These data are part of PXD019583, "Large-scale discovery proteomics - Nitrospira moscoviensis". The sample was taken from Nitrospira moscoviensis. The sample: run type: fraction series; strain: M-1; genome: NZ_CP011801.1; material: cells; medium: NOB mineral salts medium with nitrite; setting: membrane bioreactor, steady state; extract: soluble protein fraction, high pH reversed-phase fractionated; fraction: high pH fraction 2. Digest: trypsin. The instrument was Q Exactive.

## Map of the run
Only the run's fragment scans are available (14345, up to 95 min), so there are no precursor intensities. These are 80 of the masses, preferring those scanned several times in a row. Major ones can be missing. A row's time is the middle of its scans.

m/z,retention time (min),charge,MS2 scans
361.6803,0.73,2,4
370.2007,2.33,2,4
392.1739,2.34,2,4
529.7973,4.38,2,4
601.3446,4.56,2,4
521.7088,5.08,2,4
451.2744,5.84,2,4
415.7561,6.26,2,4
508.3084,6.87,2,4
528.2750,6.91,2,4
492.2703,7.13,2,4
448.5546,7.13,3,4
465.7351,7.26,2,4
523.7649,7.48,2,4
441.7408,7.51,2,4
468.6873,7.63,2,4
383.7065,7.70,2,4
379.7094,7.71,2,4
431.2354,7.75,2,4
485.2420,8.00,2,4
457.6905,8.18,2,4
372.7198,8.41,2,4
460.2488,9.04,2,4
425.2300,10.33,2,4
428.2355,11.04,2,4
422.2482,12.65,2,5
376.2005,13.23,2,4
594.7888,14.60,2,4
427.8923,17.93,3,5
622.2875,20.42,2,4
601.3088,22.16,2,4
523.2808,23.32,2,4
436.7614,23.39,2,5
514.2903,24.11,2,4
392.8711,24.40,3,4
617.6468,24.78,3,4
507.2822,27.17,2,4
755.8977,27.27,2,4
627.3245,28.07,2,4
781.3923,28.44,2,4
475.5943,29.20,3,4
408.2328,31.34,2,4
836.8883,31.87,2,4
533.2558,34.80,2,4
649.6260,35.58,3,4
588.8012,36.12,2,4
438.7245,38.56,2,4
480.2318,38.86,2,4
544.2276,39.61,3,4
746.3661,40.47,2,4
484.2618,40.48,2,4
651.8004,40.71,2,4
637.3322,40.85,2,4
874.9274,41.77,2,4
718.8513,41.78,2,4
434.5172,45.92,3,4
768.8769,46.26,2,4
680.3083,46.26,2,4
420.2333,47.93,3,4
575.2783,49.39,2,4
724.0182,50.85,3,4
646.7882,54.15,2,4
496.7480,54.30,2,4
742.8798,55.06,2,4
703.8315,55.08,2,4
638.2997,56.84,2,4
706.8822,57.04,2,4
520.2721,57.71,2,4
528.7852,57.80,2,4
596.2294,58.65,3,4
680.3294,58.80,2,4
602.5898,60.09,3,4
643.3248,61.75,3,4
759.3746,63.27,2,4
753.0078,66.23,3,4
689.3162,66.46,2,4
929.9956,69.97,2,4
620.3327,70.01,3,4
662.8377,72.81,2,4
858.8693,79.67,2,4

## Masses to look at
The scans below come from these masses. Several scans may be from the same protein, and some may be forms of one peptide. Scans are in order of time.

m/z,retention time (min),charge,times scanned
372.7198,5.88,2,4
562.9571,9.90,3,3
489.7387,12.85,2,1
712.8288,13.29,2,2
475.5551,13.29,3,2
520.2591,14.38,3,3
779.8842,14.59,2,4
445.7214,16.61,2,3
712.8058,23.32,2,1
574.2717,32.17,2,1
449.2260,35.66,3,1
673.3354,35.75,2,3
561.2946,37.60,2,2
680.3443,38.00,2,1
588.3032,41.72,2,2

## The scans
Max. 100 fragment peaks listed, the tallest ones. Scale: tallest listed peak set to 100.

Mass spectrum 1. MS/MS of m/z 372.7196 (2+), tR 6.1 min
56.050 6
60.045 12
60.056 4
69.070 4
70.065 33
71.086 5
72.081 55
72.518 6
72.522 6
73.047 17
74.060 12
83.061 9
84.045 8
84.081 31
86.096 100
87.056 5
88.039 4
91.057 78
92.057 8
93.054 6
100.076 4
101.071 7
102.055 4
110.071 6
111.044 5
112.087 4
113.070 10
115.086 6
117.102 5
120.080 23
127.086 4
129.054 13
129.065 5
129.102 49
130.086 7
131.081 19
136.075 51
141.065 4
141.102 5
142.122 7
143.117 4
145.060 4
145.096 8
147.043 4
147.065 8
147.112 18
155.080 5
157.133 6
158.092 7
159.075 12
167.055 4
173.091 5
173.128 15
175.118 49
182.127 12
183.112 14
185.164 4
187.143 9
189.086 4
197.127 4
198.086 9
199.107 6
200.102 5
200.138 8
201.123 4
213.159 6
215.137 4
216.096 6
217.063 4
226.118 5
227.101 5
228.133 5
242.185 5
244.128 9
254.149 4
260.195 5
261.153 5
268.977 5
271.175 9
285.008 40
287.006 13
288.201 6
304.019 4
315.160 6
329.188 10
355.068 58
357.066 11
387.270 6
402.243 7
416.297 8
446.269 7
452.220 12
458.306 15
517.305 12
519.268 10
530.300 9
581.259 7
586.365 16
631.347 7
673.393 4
Call: ASGAAVIR
Probability correct: 99%
Not ruled out: none in contention
Protein: Haloacid dehalogenase, subfamily IA (NITMOv2_2468, A0A0K2GD49)
Fragment ions:
- immonium S, 60.045
- immonium V, 72.081
- immonium L/I, 86.096
- immonium R-17, 112.087
- a2, 131.081
- b2-18, 141.065
- y1-17, 158.092
- b2, 159.075
- y1, 175.118
- b3-18, 198.086
- int. GAA, 200.102
- b3, 216.096
- y2-17, 271.175
- y2, 288.201
- y3, 387.270
- y4, 458.306
- y6, 586.365
- y7, 673.393

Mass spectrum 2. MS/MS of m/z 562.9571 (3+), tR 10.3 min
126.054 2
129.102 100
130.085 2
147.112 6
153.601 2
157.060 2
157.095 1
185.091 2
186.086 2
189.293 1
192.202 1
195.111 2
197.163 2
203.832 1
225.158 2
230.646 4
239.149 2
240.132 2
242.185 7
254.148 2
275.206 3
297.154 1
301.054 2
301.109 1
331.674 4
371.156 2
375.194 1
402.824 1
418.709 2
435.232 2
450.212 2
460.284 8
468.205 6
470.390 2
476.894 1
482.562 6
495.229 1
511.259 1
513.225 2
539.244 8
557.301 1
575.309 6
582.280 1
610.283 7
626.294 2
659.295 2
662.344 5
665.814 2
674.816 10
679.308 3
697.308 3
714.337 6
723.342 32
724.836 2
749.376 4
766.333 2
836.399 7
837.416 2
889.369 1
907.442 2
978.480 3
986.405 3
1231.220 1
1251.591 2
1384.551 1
Call: LKPPSGEAASSSN(deam)GQKK
Probability correct: 99%
Not ruled out: none in contention
Protein: Putative regulatory protein FmdB zinc ribbon domain-containing protein (NITMOv2_2050, A0A0K2GD03)
Fragment ions:
- y1-18, 129.102
- y1-17, 130.085
- y1, 147.112
- b2-17, 225.158
- y4(2+), 230.646
- b2, 242.185
- y2, 275.206
- y6(2+), 331.674
- int. PSGE, 371.156
- y7(2+), 375.194
- y8(2+), 418.709
- y14(3+), 450.212
- y4, 460.284
- int. PPSGE, 468.205
- y15(3+), 482.562
- int. PSGEAA, 513.225
- int. PPSGEA, 539.244
- y5, 575.309
- y13(2+), 626.294
- y6, 662.344
- y14-18(2+), 665.814
- y14(2+), 674.816
- y15-18(2+), 714.337
- y15(2+), 723.342
- y7, 749.376
- y8, 836.399
- y9, 907.442
- y10, 978.480

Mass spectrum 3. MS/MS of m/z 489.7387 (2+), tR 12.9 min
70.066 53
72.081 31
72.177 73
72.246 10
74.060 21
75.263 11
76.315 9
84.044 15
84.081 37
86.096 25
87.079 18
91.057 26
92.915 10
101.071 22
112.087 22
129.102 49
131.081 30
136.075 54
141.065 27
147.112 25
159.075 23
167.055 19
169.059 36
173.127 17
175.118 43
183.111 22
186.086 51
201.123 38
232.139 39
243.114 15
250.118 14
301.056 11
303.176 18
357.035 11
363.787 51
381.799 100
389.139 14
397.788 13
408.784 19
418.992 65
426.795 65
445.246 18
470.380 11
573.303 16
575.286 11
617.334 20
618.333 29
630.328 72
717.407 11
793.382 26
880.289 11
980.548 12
Call: ANYGQNVGR
Probability correct: 99%
Not ruled out: none in contention
Protein: Sulfatase-modifying factor enzyme-like domain-containing protein (NITMOv2_0132, A0A0K2G7I8)
Fragment ions:
- immonium V, 72.081
- immonium Q-17, 84.044
- immonium Q, 101.071
- immonium R-17, 112.087
- immonium Y, 136.075
- b2-17, 169.059
- y1, 175.118
- b2, 186.086
- y2, 232.139
- b4-17, 389.139
- y4, 445.246
- y5, 573.303
- y6, 630.328
- y7, 793.382

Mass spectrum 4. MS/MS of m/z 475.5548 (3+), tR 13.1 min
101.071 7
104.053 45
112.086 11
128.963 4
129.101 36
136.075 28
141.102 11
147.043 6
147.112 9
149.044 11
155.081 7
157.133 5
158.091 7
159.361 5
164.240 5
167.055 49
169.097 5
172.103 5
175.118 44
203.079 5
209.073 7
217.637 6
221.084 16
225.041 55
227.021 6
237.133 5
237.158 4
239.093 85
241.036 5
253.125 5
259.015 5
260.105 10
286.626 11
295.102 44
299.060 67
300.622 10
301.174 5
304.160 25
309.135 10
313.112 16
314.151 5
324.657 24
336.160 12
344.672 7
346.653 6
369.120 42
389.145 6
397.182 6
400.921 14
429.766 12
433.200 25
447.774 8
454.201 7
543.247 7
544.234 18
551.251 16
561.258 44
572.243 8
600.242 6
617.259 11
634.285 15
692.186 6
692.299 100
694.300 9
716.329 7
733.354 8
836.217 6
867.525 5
Call: YKGNNGVMQEER
Probability correct: 98%
Not ruled out: none in contention
Protein: Uncharacterized protein (NITMOv2_1100, A0A0K2G985)
Fragment ions:
- immonium Q, 101.071
- immonium M, 104.053
- immonium R-17, 112.086
- immonium Y, 136.075
- y1-17, 158.091
- y1, 175.118
- y2, 304.160
- b6-17(2+), 309.135
- y5(2+), 346.653
- int. MQE, 389.145
- y3, 433.200
- y4-18, 543.247
- y4-17, 544.234
- y4, 561.258
- b6-17, 617.259
- b6, 634.285
- y5, 692.299
- b7-17, 716.329
- b7, 733.354

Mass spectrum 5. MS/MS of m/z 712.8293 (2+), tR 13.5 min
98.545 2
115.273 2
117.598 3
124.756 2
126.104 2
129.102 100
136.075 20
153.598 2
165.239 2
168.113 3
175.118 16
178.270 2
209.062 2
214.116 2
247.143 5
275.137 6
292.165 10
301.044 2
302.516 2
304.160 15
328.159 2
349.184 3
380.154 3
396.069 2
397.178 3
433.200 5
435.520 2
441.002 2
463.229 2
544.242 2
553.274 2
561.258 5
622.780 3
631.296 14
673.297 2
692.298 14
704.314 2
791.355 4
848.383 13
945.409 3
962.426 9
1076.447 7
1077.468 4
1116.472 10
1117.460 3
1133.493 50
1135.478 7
Same neutral mass as scan 4, at another charge and at about the same time. Shared peaks include that scan's y1, y2, y3, y4 and y5.
Call: YKGNNGVMQEER
Probability correct: 99%
Not ruled out: none in contention
Protein: Uncharacterized protein (NITMOv2_1100, A0A0K2G985)
Fragment ions:
- immonium Y, 136.075
- y1, 175.118
- b2-17, 275.137
- b2, 292.165
- y2, 304.160
- b3, 349.184
- y3, 433.200
- b4, 463.229
- y4, 561.258
- y11-17(2+), 622.780
- y11(2+), 631.296
- y5, 692.298
- prec-17(2+), 704.314
- y6, 791.355
- y7, 848.383
- y8-17, 945.409
- y8, 962.426
- y10-17, 1116.472
- y10, 1133.493

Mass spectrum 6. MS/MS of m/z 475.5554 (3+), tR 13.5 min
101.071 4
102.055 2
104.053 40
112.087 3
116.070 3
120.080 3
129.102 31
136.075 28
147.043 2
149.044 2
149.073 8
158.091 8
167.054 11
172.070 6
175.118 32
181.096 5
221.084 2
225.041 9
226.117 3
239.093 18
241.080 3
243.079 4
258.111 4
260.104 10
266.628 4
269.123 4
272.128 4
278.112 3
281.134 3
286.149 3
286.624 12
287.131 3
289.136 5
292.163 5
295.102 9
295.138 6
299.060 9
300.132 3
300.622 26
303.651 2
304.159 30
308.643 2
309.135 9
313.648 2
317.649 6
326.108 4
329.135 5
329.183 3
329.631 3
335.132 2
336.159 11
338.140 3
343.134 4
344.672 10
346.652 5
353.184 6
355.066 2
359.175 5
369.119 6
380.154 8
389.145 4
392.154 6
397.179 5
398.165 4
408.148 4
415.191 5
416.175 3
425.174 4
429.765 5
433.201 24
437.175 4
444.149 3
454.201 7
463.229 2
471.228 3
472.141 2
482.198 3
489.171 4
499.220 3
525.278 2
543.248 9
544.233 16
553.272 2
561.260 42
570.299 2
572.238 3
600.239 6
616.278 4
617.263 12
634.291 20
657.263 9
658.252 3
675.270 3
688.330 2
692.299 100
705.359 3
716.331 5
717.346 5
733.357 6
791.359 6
The same neutral mass as scan 5, in a different charge state and at about the same time. Recurring here: that scan's b2, b4, y1, y2, y3, y4, y5 and y6.
Call: YKGNNGVMQEER
Probability correct: 98%
Not ruled out: none in contention
Protein: Uncharacterized protein (NITMOv2_1100, A0A0K2G985)
Fragment ions:
- immonium Q, 101.071
- immonium E, 102.055
- immonium M, 104.053
- immonium R-17, 112.087
- immonium Y, 136.075
- y1-17, 158.091
- int. GN, 172.070
- y1, 175.118
- int. MQ, 260.104
- y4-18(2+), 272.128
- y4(2+), 281.134
- y2-18, 286.149
- y2-17, 287.131
- b5(2+), 289.136
- b2, 292.163
- y2, 304.159
- b6-18(2+), 308.643
- b6-17(2+), 309.135
- b6(2+), 317.649
- y5-17(2+), 338.140
- int. GNNG, 343.134
- y5(2+), 346.652
- int. VMQ, 359.175
- int. MQE, 389.145
- y3-18, 415.191
- y3-17, 416.175
- y3, 433.201
- b4, 463.229
- y4-18, 543.248
- y4-17, 544.233
- y4, 561.260
- b6-18, 616.278
- b6-17, 617.263
- b6, 634.291
- y5-17, 675.270
- y5, 692.299
- a7, 705.359
- b7-17, 716.331
- b7, 733.357
- y6, 791.359

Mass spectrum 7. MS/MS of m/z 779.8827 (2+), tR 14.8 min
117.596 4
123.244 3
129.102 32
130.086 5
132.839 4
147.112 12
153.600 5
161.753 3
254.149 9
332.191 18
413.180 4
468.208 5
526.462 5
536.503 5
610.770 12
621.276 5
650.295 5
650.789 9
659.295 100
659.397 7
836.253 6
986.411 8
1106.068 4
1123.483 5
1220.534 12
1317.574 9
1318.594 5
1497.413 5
Compared with scan 2, the neutral mass is about 128.10 Da lighter. Shared peaks include that scan's y1. Shifted by that mass, divided by the ion's charge: that scan's y4 to 332.191 (y3 here), y7 to 621.276 (y6 here), y14(2+) to 610.770 (y13(2+) here), y15(2+) to 659.295 (y14(2+) here).
Call: LKPPSGEAASSSN(deam)GQK
Probability correct: 90%
Not ruled out: none in contention
Protein: Putative regulatory protein FmdB zinc ribbon domain-containing protein (NITMOv2_2050, A0A0K2GD03)
Fragment ions:
- y1-18, 129.102
- y1-17, 130.086
- y1, 147.112
- y3, 332.191
- int. PPSGE, 468.208
- y13(2+), 610.770
- y6, 621.276
- y14-18(2+), 650.295
- y14-17(2+), 650.789
- y14(2+), 659.295
- y12, 1123.483
- y13, 1220.534
- y14, 1317.574

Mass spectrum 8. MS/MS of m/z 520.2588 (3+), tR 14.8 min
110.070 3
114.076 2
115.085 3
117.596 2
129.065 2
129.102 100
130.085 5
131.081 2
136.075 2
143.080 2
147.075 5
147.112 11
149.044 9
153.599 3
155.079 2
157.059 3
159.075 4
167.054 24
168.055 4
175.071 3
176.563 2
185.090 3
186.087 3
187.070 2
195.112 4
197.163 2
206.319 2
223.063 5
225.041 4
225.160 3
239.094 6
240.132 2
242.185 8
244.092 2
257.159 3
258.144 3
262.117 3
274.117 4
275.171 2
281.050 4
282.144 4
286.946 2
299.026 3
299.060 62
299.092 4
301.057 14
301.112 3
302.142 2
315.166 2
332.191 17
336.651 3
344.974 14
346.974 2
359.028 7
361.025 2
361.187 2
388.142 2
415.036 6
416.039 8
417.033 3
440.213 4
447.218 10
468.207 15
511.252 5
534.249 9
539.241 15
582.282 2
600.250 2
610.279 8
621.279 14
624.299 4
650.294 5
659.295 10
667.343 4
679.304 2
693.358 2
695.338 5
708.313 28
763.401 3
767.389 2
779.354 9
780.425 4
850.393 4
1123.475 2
The same neutral mass as scan 7, at another charge and at about the same time. The peaks in common include that scan's y1, y3, y6, y12 and y14(2+).
Call: LKPPSGEAASSSN(deam)GQK
Probability correct: 99%
Not ruled out: none in contention
Protein: Putative regulatory protein FmdB zinc ribbon domain-containing protein (NITMOv2_2050, A0A0K2GD03)
Fragment ions:
- y1-18, 129.102
- y1-17, 130.085
- y1, 147.112
- b2-17, 225.160
- b2, 242.185
- y2-18, 257.159
- y2-17, 258.144
- y2, 275.171
- int. PPS, 282.144
- int. N(deam)GQ, 301.112
- y6-18(2+), 302.142
- y3-17, 315.166
- y3, 332.191
- int. SN(deam)GQ, 388.142
- y4, 447.218
- int. PPSGE, 468.207
- y5, 534.249
- int. PPSGEA, 539.241
- y6, 621.279
- y14-18(2+), 650.294
- y14(2+), 659.295
- y7, 708.313
- b8-17, 763.401
- y8, 779.354
- b8, 780.425
- y9, 850.393
- y12, 1123.475

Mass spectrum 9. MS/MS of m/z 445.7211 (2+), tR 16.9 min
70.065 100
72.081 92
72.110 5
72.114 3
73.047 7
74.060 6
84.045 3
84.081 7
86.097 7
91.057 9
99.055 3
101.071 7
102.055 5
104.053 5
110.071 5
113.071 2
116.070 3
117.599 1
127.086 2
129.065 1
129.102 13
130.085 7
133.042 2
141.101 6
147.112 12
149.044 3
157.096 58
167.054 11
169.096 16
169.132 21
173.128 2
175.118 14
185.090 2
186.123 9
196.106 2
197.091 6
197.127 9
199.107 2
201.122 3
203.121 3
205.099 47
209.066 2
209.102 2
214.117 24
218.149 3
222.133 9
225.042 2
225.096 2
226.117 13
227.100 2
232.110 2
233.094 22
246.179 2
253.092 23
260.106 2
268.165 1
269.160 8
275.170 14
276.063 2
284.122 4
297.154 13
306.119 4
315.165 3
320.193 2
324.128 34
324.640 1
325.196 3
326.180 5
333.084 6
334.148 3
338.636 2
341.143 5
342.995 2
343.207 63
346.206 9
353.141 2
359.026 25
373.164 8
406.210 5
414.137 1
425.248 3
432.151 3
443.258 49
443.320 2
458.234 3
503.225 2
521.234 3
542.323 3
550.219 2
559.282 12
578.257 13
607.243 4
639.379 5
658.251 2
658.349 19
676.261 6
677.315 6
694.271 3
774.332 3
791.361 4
Call: TMVTDPAR
Probability correct: 98%
Not ruled out: none in contention
Protein: Tryptophan--tRNA ligase (trpS, A0A0K2GHJ2)
Fragment ions:
- immonium P, 70.065
- immonium V, 72.081
- a1, 74.060
- immonium M, 104.053
- y1, 175.118
- a2, 205.099
- b2, 233.094
- int. DPA, 284.122
- y3-18, 325.196
- y3-17, 326.180
- y3, 343.207
- y4, 458.234
- y5, 559.282
- y6, 658.349
Another precursor seems to contribute: DHAPEGSPVPAGAK/3 at m/z 444.89, with y1 147.112, y2 218.149, b2 253.092, y3 275.170, b3 324.128, y4 346.206, y5 443.258, y6 542.323, b5 550.219, b6 607.243, y7 639.379, b7 694.271

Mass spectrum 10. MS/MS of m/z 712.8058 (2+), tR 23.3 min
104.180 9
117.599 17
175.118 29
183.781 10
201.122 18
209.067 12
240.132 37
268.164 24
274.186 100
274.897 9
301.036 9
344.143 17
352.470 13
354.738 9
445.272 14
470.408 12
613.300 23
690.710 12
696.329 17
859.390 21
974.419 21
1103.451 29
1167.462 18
Call: GTVEDYM(ox)SHDVR
Probability correct: 90%
Not ruled out: none in contention
Protein: CBS domain-containing protein (NITMOv2_1283, A0A0K2G9R5)
Fragment ions:
- y1, 175.118
- int. TV, 201.122
- b3-18, 240.132
- y2, 274.186
- int. VED, 344.143
- y5, 613.300
- y9, 1167.462

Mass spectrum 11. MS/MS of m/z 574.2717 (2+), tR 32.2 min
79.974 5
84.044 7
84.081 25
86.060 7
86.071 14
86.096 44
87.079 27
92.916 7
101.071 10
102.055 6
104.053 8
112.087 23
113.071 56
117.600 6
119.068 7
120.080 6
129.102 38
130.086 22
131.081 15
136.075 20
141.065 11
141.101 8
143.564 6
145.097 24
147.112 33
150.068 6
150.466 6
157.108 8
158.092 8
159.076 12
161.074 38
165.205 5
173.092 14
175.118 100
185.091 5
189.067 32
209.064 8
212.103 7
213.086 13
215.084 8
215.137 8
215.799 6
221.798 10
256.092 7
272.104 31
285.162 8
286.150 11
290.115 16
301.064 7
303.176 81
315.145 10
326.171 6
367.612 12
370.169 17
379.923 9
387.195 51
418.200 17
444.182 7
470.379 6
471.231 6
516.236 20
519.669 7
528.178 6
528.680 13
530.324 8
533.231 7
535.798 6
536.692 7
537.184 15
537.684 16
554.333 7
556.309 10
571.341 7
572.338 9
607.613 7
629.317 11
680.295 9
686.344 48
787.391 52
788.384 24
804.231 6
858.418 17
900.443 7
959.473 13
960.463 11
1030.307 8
Call: GMTATGLEPDR
Probability correct: 99%
Not ruled out: none in contention
Protein: CBS domain-containing protein (NITMOv2_1283, A0A0K2G9R5)
Fragment ions:
- immonium E-18, 84.044
- immonium L/I, 86.096
- immonium E, 102.055
- immonium M, 104.053
- immonium R-17, 112.087
- y1-18, 157.108
- y1-17, 158.092
- a2, 161.074
- y1, 175.118
- b2, 189.067
- b3-18, 272.104
- b3, 290.115
- y3-17, 370.169
- y3, 387.195
- b5-18, 444.182
- y9-18(2+), 471.231
- y4, 516.236
- y5, 629.317
- y6, 686.344
- y7, 787.391
- y8, 858.418
- y9, 959.473

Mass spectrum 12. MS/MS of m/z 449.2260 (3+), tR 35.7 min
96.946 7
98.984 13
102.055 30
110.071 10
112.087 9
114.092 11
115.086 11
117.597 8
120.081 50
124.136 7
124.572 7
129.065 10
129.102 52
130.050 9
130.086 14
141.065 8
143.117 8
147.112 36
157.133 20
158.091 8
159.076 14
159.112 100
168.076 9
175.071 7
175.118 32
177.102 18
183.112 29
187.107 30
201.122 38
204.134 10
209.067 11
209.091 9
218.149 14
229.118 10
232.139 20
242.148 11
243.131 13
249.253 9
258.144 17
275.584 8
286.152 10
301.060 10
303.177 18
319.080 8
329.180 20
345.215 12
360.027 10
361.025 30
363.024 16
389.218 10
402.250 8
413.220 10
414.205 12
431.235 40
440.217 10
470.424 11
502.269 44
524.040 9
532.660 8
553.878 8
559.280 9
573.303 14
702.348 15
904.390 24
Call: SVAAISDEAAQAGR
Probability correct: 99%
Not ruled out: none in contention
Protein: Sulfatase-modifying factor enzyme-like domain-containing protein (NITMOv2_0132, A0A0K2G7I8)
Fragment ions:
- immonium E, 102.055
- immonium R-17, 112.087
- y1-17, 158.091
- a2, 159.112
- y1, 175.118
- b2, 187.107
- y2, 232.139
- int. VAA, 242.148
- b3, 258.144
- y3-17, 286.152
- y3, 303.177
- b4, 329.180
- y4-17, 414.205
- y4, 431.235
- y5, 502.269
- y6, 573.303
- y7, 702.348

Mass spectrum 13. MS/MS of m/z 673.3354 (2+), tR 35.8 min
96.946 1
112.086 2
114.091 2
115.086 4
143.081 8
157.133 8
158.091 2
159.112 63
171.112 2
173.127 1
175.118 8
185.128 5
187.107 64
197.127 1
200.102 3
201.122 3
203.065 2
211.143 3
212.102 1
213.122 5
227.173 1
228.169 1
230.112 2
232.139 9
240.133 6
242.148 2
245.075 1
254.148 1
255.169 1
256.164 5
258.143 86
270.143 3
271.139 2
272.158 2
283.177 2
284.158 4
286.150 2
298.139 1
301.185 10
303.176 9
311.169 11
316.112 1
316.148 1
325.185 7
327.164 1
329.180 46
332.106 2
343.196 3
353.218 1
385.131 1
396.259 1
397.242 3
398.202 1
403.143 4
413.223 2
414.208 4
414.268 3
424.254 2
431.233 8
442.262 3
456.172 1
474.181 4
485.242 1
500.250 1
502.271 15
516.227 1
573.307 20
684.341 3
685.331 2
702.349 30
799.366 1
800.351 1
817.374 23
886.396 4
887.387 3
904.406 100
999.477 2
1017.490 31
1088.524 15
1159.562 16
The same neutral mass as scan 12, at another charge and at about the same time. Shared peaks include that scan's b4, y1, y2, y3, y4, y5, y6 and y7.
Call: SVAAISDEAAQAGR
Probability correct: 99%
Not ruled out: none in contention
Protein: Sulfatase-modifying factor enzyme-like domain-containing protein (NITMOv2_0132, A0A0K2G7I8)
Fragment ions:
- immonium R-17, 112.086
- int. AA-28, 115.086
- int. AA, 143.081
- int. AI-28, 157.133
- y1-17, 158.091
- a2, 159.112
- int. VA, 171.112
- int. IS-28, 173.127
- y1, 175.118
- int. AI, 185.128
- b2, 187.107
- int. AQ, 200.102
- int. IS, 201.122
- int. SD, 203.065
- y2, 232.139
- b3-18, 240.133
- int. VAA, 242.148
- int. DE, 245.075
- int. AIS-18, 254.148
- int. AAI, 256.164
- b3, 258.143
- int. AAQ, 271.139
- int. AIS, 272.158
- y3-17, 286.150
- int. ISD-18, 298.139
- a4, 301.185
- y3, 303.176
- b4-18, 311.169
- int. DEA, 316.112
- int. ISD, 316.148
- b4, 329.180
- int. SDE, 332.106
- int. AAIS, 343.196
- int. SDEA, 403.143
- y4-18, 413.223
- y4-17, 414.208
- a5, 414.268
- b5-18, 424.254
- y4, 431.233
- b5, 442.262
- y5-17, 485.242
- y5, 502.271
- y6, 573.307
- y7-18, 684.341
- y7, 702.349
- y8-18, 799.366
- y8-17, 800.351
- y8, 817.374
- y9-18, 886.396
- y9-17, 887.387
- y9, 904.406
- y10-18, 999.477
- y10, 1017.490
- y11, 1088.524
- y12, 1159.562

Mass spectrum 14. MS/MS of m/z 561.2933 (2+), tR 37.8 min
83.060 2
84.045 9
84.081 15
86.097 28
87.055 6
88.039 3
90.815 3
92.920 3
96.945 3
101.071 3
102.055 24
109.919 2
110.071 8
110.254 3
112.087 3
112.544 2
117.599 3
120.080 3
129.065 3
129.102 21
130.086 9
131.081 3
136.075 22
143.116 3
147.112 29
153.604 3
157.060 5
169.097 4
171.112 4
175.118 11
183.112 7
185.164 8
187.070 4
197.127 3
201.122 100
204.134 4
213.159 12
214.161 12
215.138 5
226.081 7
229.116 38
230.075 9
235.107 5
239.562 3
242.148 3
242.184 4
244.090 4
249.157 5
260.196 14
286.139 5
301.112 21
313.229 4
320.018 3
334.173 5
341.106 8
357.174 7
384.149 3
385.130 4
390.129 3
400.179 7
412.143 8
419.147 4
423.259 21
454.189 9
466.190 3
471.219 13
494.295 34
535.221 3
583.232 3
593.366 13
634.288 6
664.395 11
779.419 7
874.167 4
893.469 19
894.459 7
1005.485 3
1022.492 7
Call: VENDAVAYIK
Probability correct: 99%
Not ruled out: none in contention
Protein: Membrane-bound serine protease (NITMOv2_0376, A0A0K2G882)
Fragment ions:
- immonium E-18, 84.045
- immonium K-17, 84.081
- immonium L/I, 86.097
- immonium N, 87.055
- immonium D, 88.039
- immonium E, 102.055
- y1-18, 129.102
- y1-17, 130.086
- immonium Y, 136.075
- int. AV-28, 143.116
- y1, 147.112
- int. AV, 171.112
- int. DA, 187.070
- a2, 201.122
- int. EN-18, 226.081
- b2, 229.116
- int. ND, 230.075
- int. AY, 235.107
- int. AVA, 242.148
- y2-18, 242.184
- int. EN, 244.090
- y2, 260.196
- int. DAV, 286.139
- int. NDA, 301.112
- int. VAY, 334.173
- int. DAVA, 357.174
- int. NDAV, 400.179
- y3, 423.259
- y4, 494.295
- y5, 593.366
- y6, 664.395
- y7, 779.419
- y8, 893.469
- y9-17, 1005.485

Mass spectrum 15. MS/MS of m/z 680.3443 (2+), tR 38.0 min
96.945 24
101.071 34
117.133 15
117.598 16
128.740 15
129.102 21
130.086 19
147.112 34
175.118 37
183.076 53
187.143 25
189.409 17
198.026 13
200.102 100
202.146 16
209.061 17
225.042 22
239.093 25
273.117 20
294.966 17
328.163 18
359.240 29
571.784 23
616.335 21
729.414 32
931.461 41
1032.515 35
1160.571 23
Call: AQQTSDLQEALR
Probability correct: 99%
Not ruled out: none in contention
Protein: Glycoside hydrolase 15-related protein (NITMOv2_4215, A0A0K2GIA9)
Fragment ions:
- immonium Q, 101.071
- y1, 175.118
- b2-17, 183.076
- b2, 200.102
- b3, 328.163
- y3, 359.240
- y10-18(2+), 571.784
- y5, 616.335
- y6, 729.414
- y8, 931.461
- y9, 1032.515
- y10, 1160.571

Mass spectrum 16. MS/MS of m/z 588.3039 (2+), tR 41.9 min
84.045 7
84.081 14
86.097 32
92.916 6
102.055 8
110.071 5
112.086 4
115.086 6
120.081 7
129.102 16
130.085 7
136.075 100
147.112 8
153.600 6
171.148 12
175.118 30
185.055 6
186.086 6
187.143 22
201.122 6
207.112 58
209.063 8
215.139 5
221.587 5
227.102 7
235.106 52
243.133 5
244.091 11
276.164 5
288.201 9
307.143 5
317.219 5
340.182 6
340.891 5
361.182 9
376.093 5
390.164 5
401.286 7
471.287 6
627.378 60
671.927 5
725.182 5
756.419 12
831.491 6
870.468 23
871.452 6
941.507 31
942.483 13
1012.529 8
Call: YAANEPEILR
Probability correct: 99%
Not ruled out: none in contention
Protein: Methyltransferase domain-containing protein (NITMOv2_1081, A0A0K2GAA0)
Fragment ions:
- immonium E-18, 84.045
- immonium L/I, 86.097
- immonium E, 102.055
- immonium R-17, 112.086
- immonium Y, 136.075
- y1, 175.118
- int. AN, 186.086
- a2, 207.112
- int. EI-28, 215.139
- int. EP, 227.102
- b2, 235.106
- int. EI, 243.133
- int. NE, 244.091
- y2, 288.201
- int. PEI, 340.182
- y3, 401.286
- y5, 627.378
- y6, 756.419
- y7, 870.468
- y8, 941.507
- y9, 1012.529

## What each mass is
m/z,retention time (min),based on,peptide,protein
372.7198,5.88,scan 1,ASGAAVIR,"Haloacid dehalogenase, subfamily IA (A0A0K2GD49)"
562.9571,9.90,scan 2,LKPPSGEAASSSN(deam)GQKK,Putative regulatory protein FmdB zinc ribbon domain-containing protein (A0A0K2GD03)
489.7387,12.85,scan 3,ANYGQNVGR,Sulfatase-modifying factor enzyme-like domain-containing protein (A0A0K2G7I8)
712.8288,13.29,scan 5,YKGNNGVMQEER,Uncharacterized protein (A0A0K2G985)
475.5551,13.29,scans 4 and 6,YKGNNGVMQEER,Uncharacterized protein (A0A0K2G985)
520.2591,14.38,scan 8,LKPPSGEAASSSN(deam)GQK,Putative regulatory protein FmdB zinc ribbon domain-containing protein (A0A0K2GD03)
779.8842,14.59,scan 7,LKPPSGEAASSSN(deam)GQK,Putative regulatory protein FmdB zinc ribbon domain-containing protein (A0A0K2GD03)
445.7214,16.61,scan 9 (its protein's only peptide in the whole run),TMVTDPAR,trpS (rests on one peptide)
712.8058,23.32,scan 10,GTVEDYM(ox)SHDVR,CBS domain-containing protein (A0A0K2G9R5)
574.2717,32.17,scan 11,GMTATGLEPDR,CBS domain-containing protein (A0A0K2G9R5)
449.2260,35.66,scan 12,SVAAISDEAAQAGR,Sulfatase-modifying factor enzyme-like domain-containing protein (A0A0K2G7I8)
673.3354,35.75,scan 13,SVAAISDEAAQAGR,Sulfatase-modifying factor enzyme-like domain-containing protein (A0A0K2G7I8)
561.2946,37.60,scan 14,VENDAVAYIK,Membrane-bound serine protease (A0A0K2G882)
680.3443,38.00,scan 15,AQQTSDLQEALR,Glycoside hydrolase 15-related protein (A0A0K2GIA9)
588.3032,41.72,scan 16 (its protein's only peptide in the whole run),YAANEPEILR,Methyltransferase domain-containing protein (A0A0K2GAA0) (rests on one peptide)

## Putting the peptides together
- Scans 2, 7 and 8: 2 peptides of Putative regulatory protein FmdB zinc ribbon domain-containing protein (NITMOv2_2050, A0A0K2GD03). These scans cover residues 61-77 of its 125 residues.
- Scans 3, 12 and 13: 2 peptides of Sulfatase-modifying factor enzyme-like domain-containing protein (NITMOv2_0132, A0A0K2G7I8). These scans cover residues 151-159 and 259-272 of its 321 residues.
- Scans 10 and 11: 2 peptides of CBS domain-containing protein (NITMOv2_1283, A0A0K2G9R5). These scans cover residues 4-14 and 159-170 of its 283 residues.